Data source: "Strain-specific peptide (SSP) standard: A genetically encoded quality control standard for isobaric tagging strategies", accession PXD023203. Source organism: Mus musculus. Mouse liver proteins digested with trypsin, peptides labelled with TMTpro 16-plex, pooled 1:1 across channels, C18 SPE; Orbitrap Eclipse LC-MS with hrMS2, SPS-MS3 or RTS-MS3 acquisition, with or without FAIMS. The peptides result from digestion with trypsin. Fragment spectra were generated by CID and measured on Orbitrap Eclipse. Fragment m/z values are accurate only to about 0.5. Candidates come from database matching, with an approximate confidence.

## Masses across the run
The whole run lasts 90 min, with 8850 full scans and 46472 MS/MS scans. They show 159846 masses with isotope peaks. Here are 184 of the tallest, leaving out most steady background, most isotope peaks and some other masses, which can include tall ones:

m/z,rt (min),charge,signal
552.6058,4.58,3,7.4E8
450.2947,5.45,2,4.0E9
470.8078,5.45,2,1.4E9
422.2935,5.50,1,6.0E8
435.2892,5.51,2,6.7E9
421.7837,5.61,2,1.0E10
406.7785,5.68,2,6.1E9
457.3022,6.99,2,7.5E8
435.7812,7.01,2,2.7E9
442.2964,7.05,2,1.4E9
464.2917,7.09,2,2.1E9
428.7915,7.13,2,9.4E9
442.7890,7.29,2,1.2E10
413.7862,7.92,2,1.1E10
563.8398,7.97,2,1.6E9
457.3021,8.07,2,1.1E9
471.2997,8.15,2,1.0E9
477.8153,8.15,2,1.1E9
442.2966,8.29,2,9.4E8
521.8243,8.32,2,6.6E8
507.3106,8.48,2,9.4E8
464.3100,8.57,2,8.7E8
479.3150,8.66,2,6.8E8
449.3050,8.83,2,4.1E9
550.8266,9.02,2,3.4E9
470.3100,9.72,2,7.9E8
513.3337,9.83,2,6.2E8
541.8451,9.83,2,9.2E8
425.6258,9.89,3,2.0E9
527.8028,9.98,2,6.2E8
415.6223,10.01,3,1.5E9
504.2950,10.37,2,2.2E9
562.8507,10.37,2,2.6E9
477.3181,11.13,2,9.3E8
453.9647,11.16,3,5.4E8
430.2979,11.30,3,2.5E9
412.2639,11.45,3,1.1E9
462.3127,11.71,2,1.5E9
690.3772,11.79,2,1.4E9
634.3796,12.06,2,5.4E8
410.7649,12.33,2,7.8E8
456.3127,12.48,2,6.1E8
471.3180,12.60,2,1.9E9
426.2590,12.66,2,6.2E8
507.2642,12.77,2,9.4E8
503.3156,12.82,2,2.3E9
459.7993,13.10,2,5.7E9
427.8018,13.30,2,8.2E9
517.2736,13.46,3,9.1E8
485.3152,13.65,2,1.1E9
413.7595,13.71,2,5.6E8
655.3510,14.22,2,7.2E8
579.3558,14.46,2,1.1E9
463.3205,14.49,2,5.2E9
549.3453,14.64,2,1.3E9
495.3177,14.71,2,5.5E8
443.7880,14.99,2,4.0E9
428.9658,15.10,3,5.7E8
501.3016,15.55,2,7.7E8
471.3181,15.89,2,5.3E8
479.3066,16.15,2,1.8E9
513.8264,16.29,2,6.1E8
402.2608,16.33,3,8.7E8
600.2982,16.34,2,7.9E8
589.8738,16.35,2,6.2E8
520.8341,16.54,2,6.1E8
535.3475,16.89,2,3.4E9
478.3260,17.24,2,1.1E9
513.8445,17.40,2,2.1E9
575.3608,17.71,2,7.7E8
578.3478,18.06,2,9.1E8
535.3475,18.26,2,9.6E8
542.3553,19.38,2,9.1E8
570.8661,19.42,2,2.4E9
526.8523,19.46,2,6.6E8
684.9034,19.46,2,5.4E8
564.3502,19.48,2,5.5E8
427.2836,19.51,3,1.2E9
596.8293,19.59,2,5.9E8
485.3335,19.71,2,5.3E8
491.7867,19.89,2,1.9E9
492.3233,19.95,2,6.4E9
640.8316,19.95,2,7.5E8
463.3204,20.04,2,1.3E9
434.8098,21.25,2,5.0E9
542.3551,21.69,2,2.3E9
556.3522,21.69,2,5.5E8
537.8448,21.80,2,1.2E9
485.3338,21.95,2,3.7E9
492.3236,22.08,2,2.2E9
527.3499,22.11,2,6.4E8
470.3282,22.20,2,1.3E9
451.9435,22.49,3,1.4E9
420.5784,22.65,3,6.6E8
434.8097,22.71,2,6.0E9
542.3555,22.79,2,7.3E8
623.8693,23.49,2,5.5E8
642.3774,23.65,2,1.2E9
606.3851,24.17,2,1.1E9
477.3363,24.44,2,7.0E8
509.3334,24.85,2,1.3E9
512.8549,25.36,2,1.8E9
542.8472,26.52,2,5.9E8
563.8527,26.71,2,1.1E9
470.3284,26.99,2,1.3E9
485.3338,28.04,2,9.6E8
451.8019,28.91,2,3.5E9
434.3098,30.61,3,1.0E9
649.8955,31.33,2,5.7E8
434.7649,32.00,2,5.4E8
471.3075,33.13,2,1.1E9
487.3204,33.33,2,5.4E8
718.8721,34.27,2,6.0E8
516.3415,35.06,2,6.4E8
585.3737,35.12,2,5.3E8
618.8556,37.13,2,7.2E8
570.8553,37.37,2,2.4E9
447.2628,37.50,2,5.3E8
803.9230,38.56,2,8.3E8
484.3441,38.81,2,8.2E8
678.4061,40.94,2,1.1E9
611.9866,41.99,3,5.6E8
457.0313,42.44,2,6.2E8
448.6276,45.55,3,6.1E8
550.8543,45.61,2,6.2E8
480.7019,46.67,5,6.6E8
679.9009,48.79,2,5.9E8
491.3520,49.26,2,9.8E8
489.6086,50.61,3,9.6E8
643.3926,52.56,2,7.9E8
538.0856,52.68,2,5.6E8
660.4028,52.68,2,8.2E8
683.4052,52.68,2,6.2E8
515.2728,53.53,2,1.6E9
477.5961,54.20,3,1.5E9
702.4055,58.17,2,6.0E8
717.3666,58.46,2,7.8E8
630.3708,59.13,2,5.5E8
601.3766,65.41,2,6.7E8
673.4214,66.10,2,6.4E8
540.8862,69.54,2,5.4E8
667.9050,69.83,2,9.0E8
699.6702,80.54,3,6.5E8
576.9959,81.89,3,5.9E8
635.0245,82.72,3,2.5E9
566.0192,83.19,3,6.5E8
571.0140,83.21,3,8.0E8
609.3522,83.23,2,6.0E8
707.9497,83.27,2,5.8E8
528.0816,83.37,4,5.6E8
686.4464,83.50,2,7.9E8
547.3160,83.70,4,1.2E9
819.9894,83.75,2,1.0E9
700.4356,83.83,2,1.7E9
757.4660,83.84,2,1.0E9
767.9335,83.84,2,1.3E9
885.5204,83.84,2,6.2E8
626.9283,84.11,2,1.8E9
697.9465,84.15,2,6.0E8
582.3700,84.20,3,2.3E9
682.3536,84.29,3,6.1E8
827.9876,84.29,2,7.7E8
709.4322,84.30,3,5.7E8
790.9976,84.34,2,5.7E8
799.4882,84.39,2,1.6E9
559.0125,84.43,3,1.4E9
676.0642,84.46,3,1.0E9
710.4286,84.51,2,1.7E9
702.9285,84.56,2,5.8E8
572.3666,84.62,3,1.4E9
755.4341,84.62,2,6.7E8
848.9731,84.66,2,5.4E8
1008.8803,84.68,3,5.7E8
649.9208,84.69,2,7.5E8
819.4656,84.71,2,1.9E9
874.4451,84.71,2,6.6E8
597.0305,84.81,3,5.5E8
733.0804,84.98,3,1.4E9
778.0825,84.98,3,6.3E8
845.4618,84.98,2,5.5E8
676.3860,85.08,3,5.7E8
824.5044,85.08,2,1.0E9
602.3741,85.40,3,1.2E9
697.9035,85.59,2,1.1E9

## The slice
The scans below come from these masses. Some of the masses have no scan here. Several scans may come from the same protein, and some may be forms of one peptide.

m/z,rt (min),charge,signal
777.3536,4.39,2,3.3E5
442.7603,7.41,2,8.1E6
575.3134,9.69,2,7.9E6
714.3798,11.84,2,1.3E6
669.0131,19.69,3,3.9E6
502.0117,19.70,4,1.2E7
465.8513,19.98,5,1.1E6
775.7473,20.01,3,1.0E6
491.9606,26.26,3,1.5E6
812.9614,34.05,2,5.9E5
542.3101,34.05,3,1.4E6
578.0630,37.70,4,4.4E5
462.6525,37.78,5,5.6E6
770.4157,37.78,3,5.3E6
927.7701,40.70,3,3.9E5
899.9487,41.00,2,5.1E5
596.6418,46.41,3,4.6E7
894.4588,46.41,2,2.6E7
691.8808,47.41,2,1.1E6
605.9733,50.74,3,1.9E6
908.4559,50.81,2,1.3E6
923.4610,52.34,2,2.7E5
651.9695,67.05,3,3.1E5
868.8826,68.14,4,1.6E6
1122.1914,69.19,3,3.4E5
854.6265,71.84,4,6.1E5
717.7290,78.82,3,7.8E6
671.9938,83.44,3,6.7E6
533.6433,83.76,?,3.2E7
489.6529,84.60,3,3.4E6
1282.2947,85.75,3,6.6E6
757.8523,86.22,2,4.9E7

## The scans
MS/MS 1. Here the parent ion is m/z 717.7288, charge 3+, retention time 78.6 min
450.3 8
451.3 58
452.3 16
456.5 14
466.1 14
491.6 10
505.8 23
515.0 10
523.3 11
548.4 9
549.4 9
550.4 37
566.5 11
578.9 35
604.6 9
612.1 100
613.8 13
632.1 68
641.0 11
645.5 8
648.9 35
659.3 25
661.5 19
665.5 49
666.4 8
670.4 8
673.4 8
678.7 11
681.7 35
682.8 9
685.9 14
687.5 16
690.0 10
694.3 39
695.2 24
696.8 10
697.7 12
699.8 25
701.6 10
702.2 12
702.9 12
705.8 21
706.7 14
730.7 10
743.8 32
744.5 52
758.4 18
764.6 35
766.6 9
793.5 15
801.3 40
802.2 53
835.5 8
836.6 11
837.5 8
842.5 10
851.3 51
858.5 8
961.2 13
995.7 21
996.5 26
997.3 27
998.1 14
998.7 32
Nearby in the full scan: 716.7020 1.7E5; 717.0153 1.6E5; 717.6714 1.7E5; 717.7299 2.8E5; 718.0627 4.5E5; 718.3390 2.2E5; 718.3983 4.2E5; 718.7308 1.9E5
Plausible peptides:
1. [TMTpro]-SALEHSVQC[Carbamidomethyl]AVDVK[TMTpro], 0.99
Source protein: Catalase (Cat, P24270)
Interpreted peaks: y1 = 451.3, y1 iso1 = 452.3, b7^2 = 515.0, a3 = 548.4, y2 = 550.4, b8^2 = 578.9, y8^2 = 612.1, y3 = 665.5, y3 iso1 = 666.4, b4-H2O = 687.5, b10^2 = 694.3, y4 = 764.6, b12^2 = 801.3, y5 = 835.5, b5 = 842.5, b13^2 = 851.3, y6 = 995.7

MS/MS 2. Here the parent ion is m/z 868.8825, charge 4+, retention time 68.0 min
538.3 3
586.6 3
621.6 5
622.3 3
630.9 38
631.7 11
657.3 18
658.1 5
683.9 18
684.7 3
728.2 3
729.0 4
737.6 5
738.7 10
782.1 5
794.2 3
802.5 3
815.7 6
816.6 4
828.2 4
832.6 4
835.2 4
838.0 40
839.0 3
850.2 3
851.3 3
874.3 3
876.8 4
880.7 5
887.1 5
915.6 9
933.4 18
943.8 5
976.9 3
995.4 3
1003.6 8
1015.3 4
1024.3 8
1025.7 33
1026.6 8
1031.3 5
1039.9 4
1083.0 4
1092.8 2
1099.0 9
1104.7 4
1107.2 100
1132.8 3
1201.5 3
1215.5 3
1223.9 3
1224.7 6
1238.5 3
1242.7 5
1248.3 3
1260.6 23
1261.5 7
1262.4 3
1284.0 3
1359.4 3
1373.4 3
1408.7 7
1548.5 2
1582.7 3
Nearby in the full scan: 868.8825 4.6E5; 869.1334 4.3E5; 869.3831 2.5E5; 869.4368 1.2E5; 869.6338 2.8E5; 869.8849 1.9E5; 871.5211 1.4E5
Plausible peptides:
1. [TMTpro]-DGPMC[Carbamidomethyl]MHDNQGGAPNYYPNSFSAPEQQR, 0.90
Source protein: Catalase (Cat, P24270)
Interpreted peaks: y11^2 = 630.9, y5 = 657.3, y5 iso1 = 658.1, b13^2 or b20^3 = 838.0, b16^2 = 1025.7, b17^2 = 1107.2, y11 = 1260.6, y11 iso1 = 1261.5, b23^2 = 1408.7

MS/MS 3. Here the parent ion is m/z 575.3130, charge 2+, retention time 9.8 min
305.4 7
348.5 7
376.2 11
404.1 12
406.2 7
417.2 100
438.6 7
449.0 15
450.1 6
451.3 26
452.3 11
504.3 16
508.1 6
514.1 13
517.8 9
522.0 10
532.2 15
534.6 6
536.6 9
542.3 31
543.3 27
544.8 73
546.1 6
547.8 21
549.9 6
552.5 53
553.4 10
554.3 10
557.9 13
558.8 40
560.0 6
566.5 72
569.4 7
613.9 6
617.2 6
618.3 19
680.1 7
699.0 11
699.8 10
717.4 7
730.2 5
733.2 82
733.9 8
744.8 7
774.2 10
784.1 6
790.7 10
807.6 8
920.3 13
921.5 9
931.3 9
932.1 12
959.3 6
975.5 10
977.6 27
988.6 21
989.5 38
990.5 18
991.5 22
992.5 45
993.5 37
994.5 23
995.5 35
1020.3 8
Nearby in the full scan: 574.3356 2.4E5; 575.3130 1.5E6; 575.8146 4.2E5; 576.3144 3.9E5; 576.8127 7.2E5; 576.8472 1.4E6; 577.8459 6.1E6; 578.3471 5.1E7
Plausible peptides:
1. [TMTpro]-ALEDGGQR, 0.90
Source protein: Zinc finger protein 638 (Znf638, Q61464)
Interpreted peaks: b1 = 376.2, y4 = 417.2, y5 = 532.2, precursor-H2O^2 = 566.5, b3 = 618.3, b4 = 733.2, y7 = 774.2, b7 = 975.5

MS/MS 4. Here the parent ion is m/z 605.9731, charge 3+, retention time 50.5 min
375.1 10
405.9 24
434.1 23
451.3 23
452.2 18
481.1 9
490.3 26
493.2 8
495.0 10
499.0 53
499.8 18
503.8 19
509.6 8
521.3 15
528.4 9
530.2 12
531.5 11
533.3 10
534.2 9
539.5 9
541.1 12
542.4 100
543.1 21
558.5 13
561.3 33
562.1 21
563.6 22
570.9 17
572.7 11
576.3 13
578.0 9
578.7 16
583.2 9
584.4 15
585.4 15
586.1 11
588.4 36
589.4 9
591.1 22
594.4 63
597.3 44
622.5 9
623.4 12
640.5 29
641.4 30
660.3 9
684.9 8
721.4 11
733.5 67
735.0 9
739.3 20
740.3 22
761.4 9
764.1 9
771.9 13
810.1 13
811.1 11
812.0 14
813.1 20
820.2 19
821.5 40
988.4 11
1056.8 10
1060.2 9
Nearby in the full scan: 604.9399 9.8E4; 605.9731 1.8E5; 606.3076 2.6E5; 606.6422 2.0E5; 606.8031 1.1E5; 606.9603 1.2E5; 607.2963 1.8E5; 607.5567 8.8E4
Plausible peptides:
1. [TMTpro]-FSTVAGESGS[Formyl]ADTVR, 0.85
2. none of these, 0.15
Source protein: a variant or close relative of Catalase (Cat, P24270)
Interpreted peaks: y3 = 375.1, y4 = 490.3, b7^2 = 499.0, y10^2 = 503.8, b2-H2O = 521.3, y11^2 or b2 = 539.5, b8^2 = 542.4, y5 = 561.3, b9^2 = 570.9, b3 = 640.5, b12^2 or b4-H2O = 721.4, y7 = 733.5, b4 = 739.3, b13^2 = 771.9, y8 = 820.2, b14^2 = 821.5

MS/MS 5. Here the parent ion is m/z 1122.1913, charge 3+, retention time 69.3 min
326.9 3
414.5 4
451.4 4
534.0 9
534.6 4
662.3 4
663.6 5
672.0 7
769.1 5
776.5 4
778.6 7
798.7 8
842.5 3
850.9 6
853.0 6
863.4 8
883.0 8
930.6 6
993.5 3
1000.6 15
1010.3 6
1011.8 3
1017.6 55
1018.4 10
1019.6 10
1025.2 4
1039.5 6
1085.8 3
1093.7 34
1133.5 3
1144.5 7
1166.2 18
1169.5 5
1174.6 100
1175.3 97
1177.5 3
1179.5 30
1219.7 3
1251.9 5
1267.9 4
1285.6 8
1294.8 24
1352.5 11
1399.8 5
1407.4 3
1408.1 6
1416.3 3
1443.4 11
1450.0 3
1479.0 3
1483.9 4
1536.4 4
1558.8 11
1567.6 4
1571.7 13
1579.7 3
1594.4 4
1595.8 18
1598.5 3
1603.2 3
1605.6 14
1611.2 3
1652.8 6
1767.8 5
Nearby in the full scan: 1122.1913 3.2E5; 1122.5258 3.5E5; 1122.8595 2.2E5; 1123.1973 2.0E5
Plausible peptides:
1. [TMTpro]-NDQDTWDYTNPNLSGQGDPGSNPNK[TMTpro], carrying a sodium ion in place of a proton (+21.982 Da) at an undetermined site, 0.90
Source protein: Heterogeneous nuclear ribonucleoprotein L (Hnrnpl, Q8R081)
Interpreted peaks: y1 = 451.4, b2 = 534.0, y4 = 776.5, y13^2 = 798.7, y5 = 863.4, y7-NH3 = 1000.6, y7 = 1017.6, y7 iso1 = 1018.4, y18^2 = 1093.7, b18^2 = 1174.6, b7 = 1179.5, y21^2 = 1294.8, y22^2 or b22^2 = 1352.5, y23^2 = 1416.3, b9 = 1443.4, y13-NH3 = 1579.7

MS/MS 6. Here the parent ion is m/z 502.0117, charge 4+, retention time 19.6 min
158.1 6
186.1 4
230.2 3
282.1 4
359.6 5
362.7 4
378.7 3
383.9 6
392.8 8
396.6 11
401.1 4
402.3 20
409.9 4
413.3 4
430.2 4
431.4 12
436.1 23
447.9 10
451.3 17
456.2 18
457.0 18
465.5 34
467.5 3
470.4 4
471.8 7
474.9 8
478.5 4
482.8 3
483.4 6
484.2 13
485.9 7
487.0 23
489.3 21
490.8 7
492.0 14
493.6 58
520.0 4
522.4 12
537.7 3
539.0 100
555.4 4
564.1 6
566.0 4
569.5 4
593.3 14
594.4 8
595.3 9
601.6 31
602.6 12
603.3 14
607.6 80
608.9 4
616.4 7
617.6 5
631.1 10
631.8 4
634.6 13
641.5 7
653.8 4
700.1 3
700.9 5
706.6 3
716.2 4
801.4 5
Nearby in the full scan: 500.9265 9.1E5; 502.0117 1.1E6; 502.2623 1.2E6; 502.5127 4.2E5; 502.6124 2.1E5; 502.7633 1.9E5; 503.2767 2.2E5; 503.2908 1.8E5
Plausible peptides:
1. NAIHTYTQAGSHMAAK[TMTpro], 0.99
Source protein: Catalase (Cat, P24270)
Interpreted peaks: a2 = 158.1, b2 = 186.1, b3-NH3 = 282.1, y9^3 = 402.3, y5^2 = 431.4, b4 or y10^3 = 436.1, y1 = 451.3, b8-H2O^2 = 456.2, b8^2 = 465.5, y6^2 = 474.9, b9-H2O^2 = 492.0, y2 = 522.4, y8^2 = 539.0, y3 = 593.3, y9^2 = 603.3, y14^3 = 607.6, y15^3 = 631.1, b7 = 801.4

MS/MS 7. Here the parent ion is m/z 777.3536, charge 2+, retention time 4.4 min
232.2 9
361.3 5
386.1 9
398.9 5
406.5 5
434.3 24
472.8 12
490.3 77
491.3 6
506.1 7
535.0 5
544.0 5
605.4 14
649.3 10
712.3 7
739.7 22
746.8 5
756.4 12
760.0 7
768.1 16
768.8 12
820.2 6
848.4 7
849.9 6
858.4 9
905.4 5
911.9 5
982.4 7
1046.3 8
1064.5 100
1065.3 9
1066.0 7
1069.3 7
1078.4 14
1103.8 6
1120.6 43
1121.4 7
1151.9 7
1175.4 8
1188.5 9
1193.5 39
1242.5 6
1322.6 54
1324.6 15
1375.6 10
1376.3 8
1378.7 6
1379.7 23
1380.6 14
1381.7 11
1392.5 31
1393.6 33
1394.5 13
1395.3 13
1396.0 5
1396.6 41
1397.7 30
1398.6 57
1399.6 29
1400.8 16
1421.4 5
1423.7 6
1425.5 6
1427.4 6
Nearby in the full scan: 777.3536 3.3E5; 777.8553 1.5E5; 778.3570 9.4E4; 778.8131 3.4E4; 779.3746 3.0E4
Plausible peptides:
1. [TMTpro]-ETNGNEDEEGR, 0.99
Source protein: Probable ATP-dependent RNA helicase DDX23 (Ddx23, D3Z0M9)
Interpreted peaks: y2 = 232.2, y3 = 361.3, a1 = 406.5, b1 = 434.3, y4 = 490.3, y4 iso1 = 491.3, y5 = 605.4, b3 = 649.3, y7 = 848.4, y8 = 905.4, b7 = 1064.5, y10 = 1120.6, y10 iso1 = 1121.4, b8 = 1193.5, b9 = 1322.6, b10 = 1379.7, b10 iso1 = 1380.6

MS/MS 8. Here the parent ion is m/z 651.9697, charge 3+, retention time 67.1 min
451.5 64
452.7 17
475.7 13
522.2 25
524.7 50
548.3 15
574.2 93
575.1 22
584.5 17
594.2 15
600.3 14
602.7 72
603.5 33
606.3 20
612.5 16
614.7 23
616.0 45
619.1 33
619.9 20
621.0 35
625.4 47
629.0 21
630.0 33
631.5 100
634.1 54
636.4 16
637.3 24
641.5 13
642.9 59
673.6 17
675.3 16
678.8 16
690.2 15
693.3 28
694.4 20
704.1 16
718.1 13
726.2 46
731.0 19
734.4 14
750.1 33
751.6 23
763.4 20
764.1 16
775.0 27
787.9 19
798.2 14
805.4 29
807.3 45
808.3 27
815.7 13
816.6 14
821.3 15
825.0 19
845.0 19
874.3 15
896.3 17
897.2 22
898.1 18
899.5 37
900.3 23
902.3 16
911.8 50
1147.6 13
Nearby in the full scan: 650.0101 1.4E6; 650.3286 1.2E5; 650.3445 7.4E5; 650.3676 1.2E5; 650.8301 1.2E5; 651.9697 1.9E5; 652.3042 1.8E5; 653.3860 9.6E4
Plausible peptides:
1. [TMTpro]-DQAWSGVVGGPTDC[Carbamidomethyl]SN, 0.90
Source protein: Cystathionine beta-synthase (Cbs, Q91WT9)
Interpreted peaks: b2 = 548.3, b8^2 = 574.2, b9^2 = 602.7, b10^2 = 631.5, y6 = 693.3, y7 = 750.1, b13^2 = 787.9, b4 = 805.4, y8 = 807.3, y8 iso1 = 808.3, b15^2 = 911.8, b8 = 1147.6

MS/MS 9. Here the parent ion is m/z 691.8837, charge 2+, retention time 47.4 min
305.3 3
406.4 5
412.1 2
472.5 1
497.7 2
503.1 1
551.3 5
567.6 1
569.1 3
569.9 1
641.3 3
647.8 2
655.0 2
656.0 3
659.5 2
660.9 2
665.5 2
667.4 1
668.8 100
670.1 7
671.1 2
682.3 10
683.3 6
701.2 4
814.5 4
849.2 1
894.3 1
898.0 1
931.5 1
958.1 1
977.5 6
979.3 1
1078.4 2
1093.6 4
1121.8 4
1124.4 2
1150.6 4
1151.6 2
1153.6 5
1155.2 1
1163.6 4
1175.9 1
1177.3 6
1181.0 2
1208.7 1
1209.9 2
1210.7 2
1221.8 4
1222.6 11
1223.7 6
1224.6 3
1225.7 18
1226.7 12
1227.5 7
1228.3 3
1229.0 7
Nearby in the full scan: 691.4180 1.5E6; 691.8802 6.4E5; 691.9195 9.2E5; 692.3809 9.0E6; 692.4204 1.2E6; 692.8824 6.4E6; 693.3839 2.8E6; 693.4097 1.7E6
Plausible peptides:
1. [TMTpro]-TYLPS[Formyl]QVSR, 0.20
2. [TMTpro]-TYLPSQVS[Formyl]R, 0.15
3. none of these, 0.65
Too few site-determining ions to place the modification firmly.
Source protein: Coatomer subunit beta' (Copb2, O55029), if the peptide is right
Interpreted peaks (best match): b1 = 406.4, b2-H2O = 551.3, b3 = 682.3, b3 iso1 = 683.3, y6 = 701.2, y7 = 814.5, y8 = 977.5, a7 = 1093.6, b7 = 1121.8

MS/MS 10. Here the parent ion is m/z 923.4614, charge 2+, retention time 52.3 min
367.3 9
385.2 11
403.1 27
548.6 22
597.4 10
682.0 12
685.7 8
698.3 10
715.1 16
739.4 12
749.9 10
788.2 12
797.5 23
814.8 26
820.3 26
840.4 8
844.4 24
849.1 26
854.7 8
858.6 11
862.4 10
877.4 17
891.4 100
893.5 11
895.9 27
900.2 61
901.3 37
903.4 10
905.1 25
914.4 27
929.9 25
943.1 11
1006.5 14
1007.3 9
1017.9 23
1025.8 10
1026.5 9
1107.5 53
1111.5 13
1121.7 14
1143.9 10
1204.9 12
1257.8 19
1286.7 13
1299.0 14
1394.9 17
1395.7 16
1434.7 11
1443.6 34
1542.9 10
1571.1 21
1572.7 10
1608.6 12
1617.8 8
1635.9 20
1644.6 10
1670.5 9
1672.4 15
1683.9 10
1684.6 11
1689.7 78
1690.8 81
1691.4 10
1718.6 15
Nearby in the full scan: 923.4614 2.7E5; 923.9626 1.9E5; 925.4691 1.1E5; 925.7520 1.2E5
Plausible peptides:
1. [TMTpro]-FSTVTGESGSADT[Formyl]VR, 0.90
Source protein: Catalase (Cat, P24270)
Interpreted peaks: y7^2 = 367.3, y3-H2O = 385.2, y3 = 403.1, b4 = 739.4, y8 = 820.3, b5 = 840.4, precursor-H2O^2 = 914.4, y10 = 1006.5, b7 = 1026.5, y11 = 1107.5, b12 = 1443.6, b13 = 1572.7

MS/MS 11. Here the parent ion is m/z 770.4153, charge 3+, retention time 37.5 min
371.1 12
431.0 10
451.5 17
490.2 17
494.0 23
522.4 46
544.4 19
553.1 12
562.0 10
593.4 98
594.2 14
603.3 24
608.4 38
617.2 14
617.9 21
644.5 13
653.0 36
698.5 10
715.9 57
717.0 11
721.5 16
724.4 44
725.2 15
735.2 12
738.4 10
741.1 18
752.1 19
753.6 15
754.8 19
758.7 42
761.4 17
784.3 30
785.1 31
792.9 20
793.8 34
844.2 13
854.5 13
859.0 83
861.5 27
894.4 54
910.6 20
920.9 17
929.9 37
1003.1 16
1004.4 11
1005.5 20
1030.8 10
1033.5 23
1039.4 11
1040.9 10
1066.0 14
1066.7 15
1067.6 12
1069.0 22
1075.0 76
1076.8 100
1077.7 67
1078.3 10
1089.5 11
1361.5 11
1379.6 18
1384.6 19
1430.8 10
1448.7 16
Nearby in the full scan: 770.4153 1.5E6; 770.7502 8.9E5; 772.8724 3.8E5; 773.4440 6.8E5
Compared with scan 6, this peptide measures about 304.21 Da heavier. Recurring here: scan 6's y2 and y3. Moved by the same mass, divided by the ion's charge: scan 6's b2 to 490.2, b8^2 to 617.2.
Plausible peptides:
1. [TMTpro]-NAIHTYTQAGSHMAAK[TMTpro], 0.99
Source protein: Catalase (Cat, P24270)
Interpreted peaks: b2 = 490.2, y2 = 522.4, y3 = 593.4, b3 or y9^2 = 603.3, b8-H2O^2 = 608.4, b8^2 = 617.2, b9^2 = 653.0, b11-H2O^2 = 715.9, y4 = 724.4, y4 iso1 = 725.2, y11^2 = 735.2, b12^2 = 793.8, b13^2 = 859.0, y5 = 861.5, b14^2 = 894.4, y14^2 = 910.6, b15^2 = 929.9, b6 = 1004.4, y7 = 1005.5, b11 = 1448.7

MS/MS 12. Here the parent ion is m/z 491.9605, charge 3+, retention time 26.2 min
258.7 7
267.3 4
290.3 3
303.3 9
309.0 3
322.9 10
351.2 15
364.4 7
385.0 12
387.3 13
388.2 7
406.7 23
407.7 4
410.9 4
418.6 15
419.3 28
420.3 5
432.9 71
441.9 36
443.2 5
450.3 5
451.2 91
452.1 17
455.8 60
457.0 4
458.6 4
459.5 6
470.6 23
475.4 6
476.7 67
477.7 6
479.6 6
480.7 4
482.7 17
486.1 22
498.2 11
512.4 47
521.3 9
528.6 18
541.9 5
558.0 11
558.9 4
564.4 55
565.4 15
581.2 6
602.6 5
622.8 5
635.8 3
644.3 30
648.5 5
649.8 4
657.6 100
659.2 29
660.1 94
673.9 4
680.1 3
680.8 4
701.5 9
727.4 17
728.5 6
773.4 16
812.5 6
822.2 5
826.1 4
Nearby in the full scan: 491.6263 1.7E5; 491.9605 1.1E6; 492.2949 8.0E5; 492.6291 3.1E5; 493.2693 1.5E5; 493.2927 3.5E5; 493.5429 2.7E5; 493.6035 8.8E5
Plausible peptides:
1. [TMTpro]-NPQT[Formyl]HLK[TMTpro], 0.90
Source protein: Catalase (Cat, P24270)
Interpreted peaks: y3^2 = 351.2, b4^2 = 387.3, y4-H2O^2 = 406.7, b1 = 419.3, b1 iso1 = 420.3, y1 = 451.2, y1 iso1 = 452.1, b5^2 = 455.8, precursor-H2O^3 = 486.1, b2-H2O = 498.2, b6^2 = 512.4, y6^2 = 528.6, y2 = 564.4, y2 iso1 = 565.4, b3 = 644.3, y3 = 701.5, b4 = 773.4

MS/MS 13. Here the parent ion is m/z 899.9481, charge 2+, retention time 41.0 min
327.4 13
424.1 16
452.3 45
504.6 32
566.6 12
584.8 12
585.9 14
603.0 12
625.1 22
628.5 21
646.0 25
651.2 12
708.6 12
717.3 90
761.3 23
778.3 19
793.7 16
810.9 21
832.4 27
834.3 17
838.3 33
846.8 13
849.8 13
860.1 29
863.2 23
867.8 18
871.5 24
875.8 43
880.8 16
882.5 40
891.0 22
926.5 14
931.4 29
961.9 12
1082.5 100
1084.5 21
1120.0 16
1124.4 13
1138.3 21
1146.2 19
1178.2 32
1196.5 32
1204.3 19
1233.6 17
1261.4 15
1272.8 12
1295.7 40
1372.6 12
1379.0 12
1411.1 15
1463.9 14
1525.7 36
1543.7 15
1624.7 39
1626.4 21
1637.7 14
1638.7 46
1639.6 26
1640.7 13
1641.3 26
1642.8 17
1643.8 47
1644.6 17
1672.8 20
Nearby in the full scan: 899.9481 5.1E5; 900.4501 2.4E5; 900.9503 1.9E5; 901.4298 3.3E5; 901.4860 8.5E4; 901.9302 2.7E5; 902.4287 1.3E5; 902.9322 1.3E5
Plausible peptides:
1. [TMTpro]-FNSANEDNVTQ[Deamidated]VR, 0.98
Source protein: Catalase (Cat, P24270)
Interpreted peaks: b1 = 452.3, y6 = 717.3, y7 = 832.4, b5 = 838.3, precursor-H2O^2 = 891.0, b7 = 1082.5, b8 = 1196.5, y11 = 1233.6, b9 = 1295.7, b11 = 1525.7, b12 = 1624.7

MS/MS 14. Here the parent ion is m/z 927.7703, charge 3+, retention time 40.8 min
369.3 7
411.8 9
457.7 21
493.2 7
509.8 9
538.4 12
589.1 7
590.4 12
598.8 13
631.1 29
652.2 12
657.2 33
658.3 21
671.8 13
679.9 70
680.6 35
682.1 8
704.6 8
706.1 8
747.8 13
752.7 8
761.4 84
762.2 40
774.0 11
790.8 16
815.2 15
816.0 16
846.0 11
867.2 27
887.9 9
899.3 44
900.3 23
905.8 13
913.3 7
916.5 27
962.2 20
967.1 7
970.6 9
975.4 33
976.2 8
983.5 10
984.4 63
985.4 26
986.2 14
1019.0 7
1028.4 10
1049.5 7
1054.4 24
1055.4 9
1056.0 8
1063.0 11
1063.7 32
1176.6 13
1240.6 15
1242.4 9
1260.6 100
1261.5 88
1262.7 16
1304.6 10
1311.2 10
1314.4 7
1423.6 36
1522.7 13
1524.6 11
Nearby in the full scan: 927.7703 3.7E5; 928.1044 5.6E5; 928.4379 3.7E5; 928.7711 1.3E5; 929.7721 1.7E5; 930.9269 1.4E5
Compared with scan 2, this peptide measures about 691.21 Da lighter. Shared peaks include scan 2's y5, y11 and y11^2. Moved by the same mass, divided by the ion's charge: scan 2's b16^2 to 679.9 (b10^2 here), b17^2 to 761.4 (b11^2 here), b23^2 to 1063.0 (b17^2 here).
Plausible peptides:
1. [TMTpro]-HDNQGGAPNYYPNSFSAPEQQR, 0.90
Source protein: Catalase (Cat, P24270)
Interpreted peaks: b7^2 = 493.2, y11^2 = 631.1, y5 = 657.2, b10^2 = 679.9, b11^2 = 761.4, y7 = 815.2, b13^2 = 867.2, y15^2 = 899.3, b6 = 913.3, y8 = 962.2, b15-H2O^2 or b15-NH3^2 = 975.4, b7 = 984.4, b7 iso1 = 985.4, y9 = 1049.5, y19^2 = 1056.0, b17^2 = 1063.0, y11 = 1260.6, y11 iso1 = 1261.5, b21^2 = 1304.6, y12 = 1423.6

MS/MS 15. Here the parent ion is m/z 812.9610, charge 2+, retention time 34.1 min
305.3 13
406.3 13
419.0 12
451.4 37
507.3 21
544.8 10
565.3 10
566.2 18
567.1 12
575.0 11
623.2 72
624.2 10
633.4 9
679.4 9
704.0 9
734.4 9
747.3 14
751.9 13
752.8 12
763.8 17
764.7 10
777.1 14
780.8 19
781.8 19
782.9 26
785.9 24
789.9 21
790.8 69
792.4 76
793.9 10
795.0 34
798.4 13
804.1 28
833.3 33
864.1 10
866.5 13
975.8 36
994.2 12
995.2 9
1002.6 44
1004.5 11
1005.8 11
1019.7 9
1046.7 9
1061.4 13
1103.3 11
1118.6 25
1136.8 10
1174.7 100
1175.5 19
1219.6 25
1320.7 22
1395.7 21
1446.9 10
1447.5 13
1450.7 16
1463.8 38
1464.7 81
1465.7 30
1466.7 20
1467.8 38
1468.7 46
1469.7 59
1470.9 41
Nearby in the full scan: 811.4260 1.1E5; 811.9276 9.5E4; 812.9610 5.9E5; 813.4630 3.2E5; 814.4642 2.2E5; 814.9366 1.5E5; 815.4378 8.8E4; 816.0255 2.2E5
Plausible peptides:
1. [TMTpro]-TTGGGNPIGDK[TMTpro], 0.99
Source protein: Catalase (Cat, P24270)
Interpreted peaks: b1 = 406.3, y1 = 451.4, b2 = 507.3, y3 = 623.2, y3 iso1 = 624.2, b6 = 792.4, precursor-H2O^2 = 804.1, b8 = 1002.6, y7 = 1004.5, y9 = 1118.6, b10 = 1174.7, b10 iso1 = 1175.5, y10 = 1219.6

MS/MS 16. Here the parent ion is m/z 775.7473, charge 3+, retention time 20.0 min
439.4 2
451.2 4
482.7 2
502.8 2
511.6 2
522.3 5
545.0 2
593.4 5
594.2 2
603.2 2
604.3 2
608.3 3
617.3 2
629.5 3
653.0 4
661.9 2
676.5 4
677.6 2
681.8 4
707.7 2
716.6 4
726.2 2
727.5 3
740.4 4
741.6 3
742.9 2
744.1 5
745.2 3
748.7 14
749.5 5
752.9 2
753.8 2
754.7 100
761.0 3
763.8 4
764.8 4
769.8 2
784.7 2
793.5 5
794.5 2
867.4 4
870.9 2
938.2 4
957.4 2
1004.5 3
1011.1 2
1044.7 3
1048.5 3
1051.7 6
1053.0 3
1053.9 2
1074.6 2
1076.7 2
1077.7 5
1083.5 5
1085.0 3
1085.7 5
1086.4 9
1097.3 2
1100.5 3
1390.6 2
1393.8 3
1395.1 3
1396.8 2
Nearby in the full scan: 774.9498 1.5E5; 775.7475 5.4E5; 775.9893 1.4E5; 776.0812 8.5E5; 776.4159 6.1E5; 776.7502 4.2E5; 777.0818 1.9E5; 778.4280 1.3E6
Relative to scan 11, this peptide measures about 16.00 Da heavier. The peaks in common include that scan's y2 and y3. Moved by the same mass, divided by the ion's charge: that scan's y11^2 to 742.9.
Plausible peptides:
1. [TMTpro]-NAIHTYTQAGSHM[Oxidation]AAK[TMTpro], 0.99
Source protein: Catalase (Cat, P24270)
Interpreted peaks: y1 = 451.2, y2 = 522.3, y3 = 593.4, y3 iso1 = 594.2, y11^2 = 742.9

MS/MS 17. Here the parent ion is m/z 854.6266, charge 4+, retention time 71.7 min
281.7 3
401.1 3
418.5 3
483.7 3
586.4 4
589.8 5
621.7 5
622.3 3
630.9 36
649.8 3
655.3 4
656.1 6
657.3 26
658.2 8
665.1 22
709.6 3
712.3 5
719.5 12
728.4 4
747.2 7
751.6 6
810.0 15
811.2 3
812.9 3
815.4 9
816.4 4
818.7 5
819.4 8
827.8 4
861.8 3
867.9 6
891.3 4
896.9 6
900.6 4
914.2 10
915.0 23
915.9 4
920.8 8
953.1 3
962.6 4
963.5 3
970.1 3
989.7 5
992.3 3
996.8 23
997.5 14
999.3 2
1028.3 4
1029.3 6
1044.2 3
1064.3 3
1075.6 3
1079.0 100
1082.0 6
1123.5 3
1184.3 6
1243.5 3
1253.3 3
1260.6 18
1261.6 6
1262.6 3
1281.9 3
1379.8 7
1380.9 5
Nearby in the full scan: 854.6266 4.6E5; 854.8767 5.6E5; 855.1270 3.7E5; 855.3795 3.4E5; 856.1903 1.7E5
Against scan 2, the neutral mass is about 57.02 Da lighter. Shared peaks include that scan's y5, y11 and y11^2. Shifted by that mass, divided by the ion's charge: scan 2's b16^2 to 996.8.
Plausible peptides:
1. [TMTpro]-DGPMCMHDNQGGAPNYYPNSFSAPEQQR, 0.90
Source protein: Catalase (Cat, P24270)
Interpreted peaks: y11^2 = 630.9, y5 = 657.3, y5 iso1 = 658.2, y6 = 728.4, b13^2 = 810.0, y7 = 815.4, y7 iso1 = 816.4, y8 = 962.6, b16^2 = 996.8, y11 = 1260.6, y11 iso1 = 1261.6

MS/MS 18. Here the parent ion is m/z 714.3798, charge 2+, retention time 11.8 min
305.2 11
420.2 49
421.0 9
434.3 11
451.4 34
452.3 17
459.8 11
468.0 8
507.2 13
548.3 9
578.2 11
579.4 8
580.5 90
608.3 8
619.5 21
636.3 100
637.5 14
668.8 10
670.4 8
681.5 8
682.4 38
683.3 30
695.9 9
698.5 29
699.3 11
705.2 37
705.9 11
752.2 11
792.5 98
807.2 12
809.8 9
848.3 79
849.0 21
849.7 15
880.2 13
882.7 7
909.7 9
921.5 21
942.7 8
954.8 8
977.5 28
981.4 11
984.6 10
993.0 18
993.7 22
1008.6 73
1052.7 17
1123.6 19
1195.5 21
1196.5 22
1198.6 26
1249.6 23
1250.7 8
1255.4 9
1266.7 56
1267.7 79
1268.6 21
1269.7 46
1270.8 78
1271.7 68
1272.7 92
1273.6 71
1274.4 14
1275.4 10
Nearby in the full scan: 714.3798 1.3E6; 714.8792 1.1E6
Plausible peptides:
1. [TMTpro]-DSEPDEK[TMTpro], 0.99
Source protein: Zinc finger protein 638 (Znf638, Q61464)
Interpreted peaks: b1 = 420.2, y1 = 451.4, b2 = 507.2, y2 = 580.5, a3 = 608.3, b3 = 636.3, precursor-H2O^2 = 705.2, y4 = 792.5, b5 = 848.3, y5 = 921.5, b6 = 977.5, y6 = 1008.6

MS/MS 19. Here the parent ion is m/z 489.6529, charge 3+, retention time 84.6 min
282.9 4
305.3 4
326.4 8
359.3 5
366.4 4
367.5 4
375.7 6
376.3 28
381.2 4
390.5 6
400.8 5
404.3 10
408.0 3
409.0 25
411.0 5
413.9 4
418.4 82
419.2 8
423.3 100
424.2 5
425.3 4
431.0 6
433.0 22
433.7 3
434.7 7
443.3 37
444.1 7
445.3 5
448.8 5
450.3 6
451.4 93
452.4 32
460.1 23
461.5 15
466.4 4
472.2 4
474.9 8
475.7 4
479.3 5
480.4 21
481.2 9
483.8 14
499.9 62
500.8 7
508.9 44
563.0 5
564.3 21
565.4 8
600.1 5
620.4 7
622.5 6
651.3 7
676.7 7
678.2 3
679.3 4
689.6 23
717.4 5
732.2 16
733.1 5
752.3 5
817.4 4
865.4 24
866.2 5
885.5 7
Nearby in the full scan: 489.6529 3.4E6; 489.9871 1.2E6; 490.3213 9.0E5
Plausible peptides:
1. [TMTpro]-LVAEVSLK[TMTpro], 0.99
Source protein: Protein-glutamine gamma-glutamyltransferase 2 (Tgm2, P21981)
Interpreted peaks: b5^2 = 409.0, b1 = 418.4, b6-H2O^2 = 443.3, y1 = 451.4, precursor-H2O^3 = 483.8, b7-H2O^2 = 499.9, b7^2 = 508.9, y2 = 564.3, y2 iso1 = 565.4, b4 = 717.4

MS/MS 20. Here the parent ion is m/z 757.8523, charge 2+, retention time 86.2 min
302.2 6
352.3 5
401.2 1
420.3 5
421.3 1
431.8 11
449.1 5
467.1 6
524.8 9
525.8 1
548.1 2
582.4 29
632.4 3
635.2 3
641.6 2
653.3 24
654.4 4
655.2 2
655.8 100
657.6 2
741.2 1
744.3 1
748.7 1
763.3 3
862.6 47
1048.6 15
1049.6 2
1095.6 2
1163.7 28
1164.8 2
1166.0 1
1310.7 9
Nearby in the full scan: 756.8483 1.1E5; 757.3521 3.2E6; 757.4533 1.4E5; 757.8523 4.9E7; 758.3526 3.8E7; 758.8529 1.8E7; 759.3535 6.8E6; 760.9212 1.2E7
Plausible peptides:
1. [TMTpro]-DPDMVWDFW, 0.99
Source protein: Catalase (Cat, P24270)
Interpreted peaks: y2 = 352.3, b1 = 420.3, b1 iso1 = 421.3, y3-H2O = 449.1, y3 = 467.1, b3 = 632.4, y4-H2O = 635.2, y4 = 653.3, y4 iso1 = 654.4, b4 = 763.3, b5 = 862.6, b6 = 1048.6, b6 iso1 = 1049.6, y8 = 1095.6, b7 = 1163.7, b7 iso1 = 1164.8, b8 = 1310.7

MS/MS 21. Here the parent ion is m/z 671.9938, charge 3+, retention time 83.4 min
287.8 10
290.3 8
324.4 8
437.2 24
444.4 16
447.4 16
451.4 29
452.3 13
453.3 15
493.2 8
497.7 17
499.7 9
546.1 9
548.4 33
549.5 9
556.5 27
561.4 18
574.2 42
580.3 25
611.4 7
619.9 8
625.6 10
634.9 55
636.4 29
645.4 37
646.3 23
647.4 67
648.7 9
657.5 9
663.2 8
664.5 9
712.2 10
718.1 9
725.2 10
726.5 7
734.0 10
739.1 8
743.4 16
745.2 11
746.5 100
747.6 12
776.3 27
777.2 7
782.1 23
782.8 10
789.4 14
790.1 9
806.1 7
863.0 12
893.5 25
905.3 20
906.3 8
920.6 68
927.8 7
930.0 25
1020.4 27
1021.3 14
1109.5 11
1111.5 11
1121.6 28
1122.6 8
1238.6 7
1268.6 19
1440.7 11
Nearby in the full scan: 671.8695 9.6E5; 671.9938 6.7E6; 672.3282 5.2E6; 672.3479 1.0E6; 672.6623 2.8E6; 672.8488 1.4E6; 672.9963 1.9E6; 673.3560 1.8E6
Plausible peptides:
1. [TMTpro]-QDVVFTDEMAHFDR, 0.99
Source protein: Catalase (Cat, P24270)
Interpreted peaks: y4^2 = 287.8, y2 = 290.3, b3^2 = 324.4, y3 = 437.2, y7-H2O^2 = 444.4, y7^2 = 453.3, b2 = 548.4, b2 iso1 = 549.5, y9^2 = 561.4, y4 = 574.2, b8^2 = 619.9, y10^2 = 634.9, y5 = 645.4, b3 = 647.4, y12^2 = 734.0, b4 = 746.5, b4 iso1 = 747.6, y6 = 776.3, y6 iso1 = 777.2, b11^2 = 789.4, b12^2 = 863.0, b5 = 893.5, y7 = 905.3, y7 iso1 = 906.3, b13^2 = 920.6, y8 = 1020.4, y8 iso1 = 1021.3, b7 = 1109.5, y9 = 1121.6, y9 iso1 = 1122.6, b8 = 1238.6, y10 = 1268.6, b10 = 1440.7

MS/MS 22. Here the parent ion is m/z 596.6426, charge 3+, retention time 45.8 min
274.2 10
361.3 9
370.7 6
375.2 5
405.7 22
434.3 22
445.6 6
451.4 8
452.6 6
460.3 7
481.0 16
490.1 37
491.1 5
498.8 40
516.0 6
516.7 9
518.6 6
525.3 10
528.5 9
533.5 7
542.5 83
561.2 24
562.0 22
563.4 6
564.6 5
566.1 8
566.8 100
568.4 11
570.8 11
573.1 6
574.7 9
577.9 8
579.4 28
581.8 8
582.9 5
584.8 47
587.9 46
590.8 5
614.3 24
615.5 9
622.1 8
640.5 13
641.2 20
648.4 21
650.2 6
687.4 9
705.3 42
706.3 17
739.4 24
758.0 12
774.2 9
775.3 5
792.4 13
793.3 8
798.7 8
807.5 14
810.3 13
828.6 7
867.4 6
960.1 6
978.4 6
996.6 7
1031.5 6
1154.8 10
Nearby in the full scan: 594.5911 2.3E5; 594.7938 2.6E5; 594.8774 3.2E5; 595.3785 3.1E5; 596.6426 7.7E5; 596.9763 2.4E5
Compared with scan 4, this peptide measures about 27.99 Da lighter. Shared peaks include that scan's b3, b4, b7^2, b8^2, b9^2, y3, y4 and y5. Moved by the same mass, divided by the ion's charge: that scan's b13^2 to 758.0, b14^2 to 807.5, y7 to 705.3.
Plausible peptides:
1. [TMTpro]-FSTVAGESGSADTVR, 0.99
Source protein: a variant or close relative of Catalase (Cat, P24270)
Interpreted peaks: y2 = 274.2, y3 = 375.2, y4 = 490.1, y4 iso1 = 491.1, b7^2 = 498.8, y11^2 = 525.3, b8-H2O^2 = 533.5, b8^2 = 542.5, y5 = 561.2, b9^2 = 570.8, y12^2 = 574.7, precursor-H2O^3 = 590.8, b10^2 = 614.3, b3 = 640.5, y6 = 648.4, y7 = 705.3, y7 iso1 = 706.3, b4 = 739.4, b13^2 = 758.0, y8 or b5-H2O = 792.4, b14^2 = 807.5, b5 = 810.3, b6 = 867.4, y10 = 978.4, b7 = 996.6, y11-H2O = 1031.5

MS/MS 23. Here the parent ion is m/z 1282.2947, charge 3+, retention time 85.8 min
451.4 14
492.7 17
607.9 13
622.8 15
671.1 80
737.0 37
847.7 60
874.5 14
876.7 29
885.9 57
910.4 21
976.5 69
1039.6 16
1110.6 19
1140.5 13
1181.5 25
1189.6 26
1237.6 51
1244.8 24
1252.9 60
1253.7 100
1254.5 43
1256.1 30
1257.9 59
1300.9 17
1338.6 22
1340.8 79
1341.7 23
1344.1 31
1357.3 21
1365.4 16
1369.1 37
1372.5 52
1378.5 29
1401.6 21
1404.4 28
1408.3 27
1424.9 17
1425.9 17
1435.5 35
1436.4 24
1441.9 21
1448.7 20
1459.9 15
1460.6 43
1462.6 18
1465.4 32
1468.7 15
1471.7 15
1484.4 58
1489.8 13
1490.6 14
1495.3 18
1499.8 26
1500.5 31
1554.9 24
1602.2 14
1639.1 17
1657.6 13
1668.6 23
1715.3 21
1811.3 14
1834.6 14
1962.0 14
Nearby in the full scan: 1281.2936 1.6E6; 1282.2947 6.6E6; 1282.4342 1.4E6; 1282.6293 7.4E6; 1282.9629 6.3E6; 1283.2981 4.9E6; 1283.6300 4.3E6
Plausible peptides:
1. [TMTpro]-NPVNYFAEVEQM[Oxidation]AFDPSNMPPGIEPSPDK[TMTpro], 0.80
2. [TMTpro]-NPVNYFAEVEQMAFDPSNM[Oxidation]PPGIEPSPDK[TMTpro], 0.10
Too few site-determining ions to place the modification firmly.
Source protein: Catalase (Cat, P24270)
Interpreted peaks (best match): y1 = 451.4, y10^2 = 671.1, y5 = 847.7, b5-H2O = 874.5, y14-H2O^2 = 876.7, y14^2 = 885.9, y6 = 976.5, b6 = 1039.6, b7 = 1110.6, y19^2 = 1189.6, b19^2 = 1252.9, b9 = 1338.6, y10 = 1340.8, y10 iso1 = 1341.7, b22^2 = 1378.5, b23^2 = 1435.5, y11 = 1471.7, b24^2 = 1499.8

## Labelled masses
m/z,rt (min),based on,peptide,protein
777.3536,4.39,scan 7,[TMTpro]-ETNGNEDEEGR,Ddx23
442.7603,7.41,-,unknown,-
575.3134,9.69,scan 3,[TMTpro]-ALEDGGQR,Znf638
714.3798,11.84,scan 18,[TMTpro]-DSEPDEK[TMTpro],Znf638
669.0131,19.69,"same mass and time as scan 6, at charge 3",NAIHTYTQAGSHMAAK[TMTpro],Cat
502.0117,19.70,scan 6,NAIHTYTQAGSHMAAK[TMTpro],Cat
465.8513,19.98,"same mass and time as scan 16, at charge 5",[TMTpro]-NAIHTYTQAGSHM[Oxidation]AAK[TMTpro],Cat
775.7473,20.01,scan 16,[TMTpro]-NAIHTYTQAGSHM[Oxidation]AAK[TMTpro],Cat
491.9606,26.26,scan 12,[TMTpro]-NPQT[Formyl]HLK[TMTpro],Cat
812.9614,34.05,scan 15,[TMTpro]-TTGGGNPIGDK[TMTpro],Cat
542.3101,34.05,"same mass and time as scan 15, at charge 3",[TMTpro]-TTGGGNPIGDK[TMTpro],Cat
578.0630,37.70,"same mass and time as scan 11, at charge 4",[TMTpro]-NAIHTYTQAGSHMAAK[TMTpro],Cat
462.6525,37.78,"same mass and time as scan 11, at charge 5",[TMTpro]-NAIHTYTQAGSHMAAK[TMTpro],Cat
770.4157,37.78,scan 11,[TMTpro]-NAIHTYTQAGSHMAAK[TMTpro],Cat
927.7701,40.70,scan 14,[TMTpro]-HDNQGGAPNYYPNSFSAPEQQR,Cat
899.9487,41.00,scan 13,[TMTpro]-FNSANEDNVTQ[Deamidated]VR,Cat
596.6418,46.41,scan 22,[TMTpro]-FSTVAGESGSADTVR,a variant or close relative of Cat
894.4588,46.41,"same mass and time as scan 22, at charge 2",[TMTpro]-FSTVAGESGSADTVR,a variant or close relative of Cat
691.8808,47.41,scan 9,[TMTpro]-TYLPS[Formyl]QVSR (only a guess),"Copb2, if the peptide is right"
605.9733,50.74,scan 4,[TMTpro]-FSTVAGESGS[Formyl]ADTVR,a variant or close relative of Cat
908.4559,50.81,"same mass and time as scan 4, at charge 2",[TMTpro]-FSTVAGESGS[Formyl]ADTVR,a variant or close relative of Cat
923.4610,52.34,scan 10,[TMTpro]-FSTVTGESGSADT[Formyl]VR,Cat
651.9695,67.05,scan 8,[TMTpro]-DQAWSGVVGGPTDC[Carbamidomethyl]SN,Cbs
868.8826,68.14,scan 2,[TMTpro]-DGPMC[Carbamidomethyl]MHDNQGGAPNYYPNSFSAPEQQR,Cat
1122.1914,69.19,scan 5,[TMTpro]-NDQDTWDYTNPNLSGQGDPGSNPNK[TMTpro] with a sodium ion in place of a proton (+21.982 Da) (unlocalised),Hnrnpl
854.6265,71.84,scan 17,[TMTpro]-DGPMCMHDNQGGAPNYYPNSFSAPEQQR,Cat
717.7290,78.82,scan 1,[TMTpro]-SALEHSVQC[Carbamidomethyl]AVDVK[TMTpro],Cat
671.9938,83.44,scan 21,[TMTpro]-QDVVFTDEMAHFDR,Cat
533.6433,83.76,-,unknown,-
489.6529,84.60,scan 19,[TMTpro]-LVAEVSLK[TMTpro],Tgm2
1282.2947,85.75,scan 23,[TMTpro]-NPVNYFAEVEQM[Oxidation]AFDPSNMPPGIEPSPDK[TMTpro] (site uncertain),Cat
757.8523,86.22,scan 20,[TMTpro]-DPDMVWDFW,Cat

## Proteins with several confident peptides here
- Scans 1, 2, 4, 6, 10, 11, 12, 13, 14, 15, 16, 17, 20, 21, 22 and 23: 12 peptides of Catalase (Cat, P24270) or of its close relatives.
- Scans 3 and 18: 2 peptides of Zinc finger protein 638 (Znf638, Q61464). These scans cover residues 578-585 and 1874-1880 of its 1960 residues.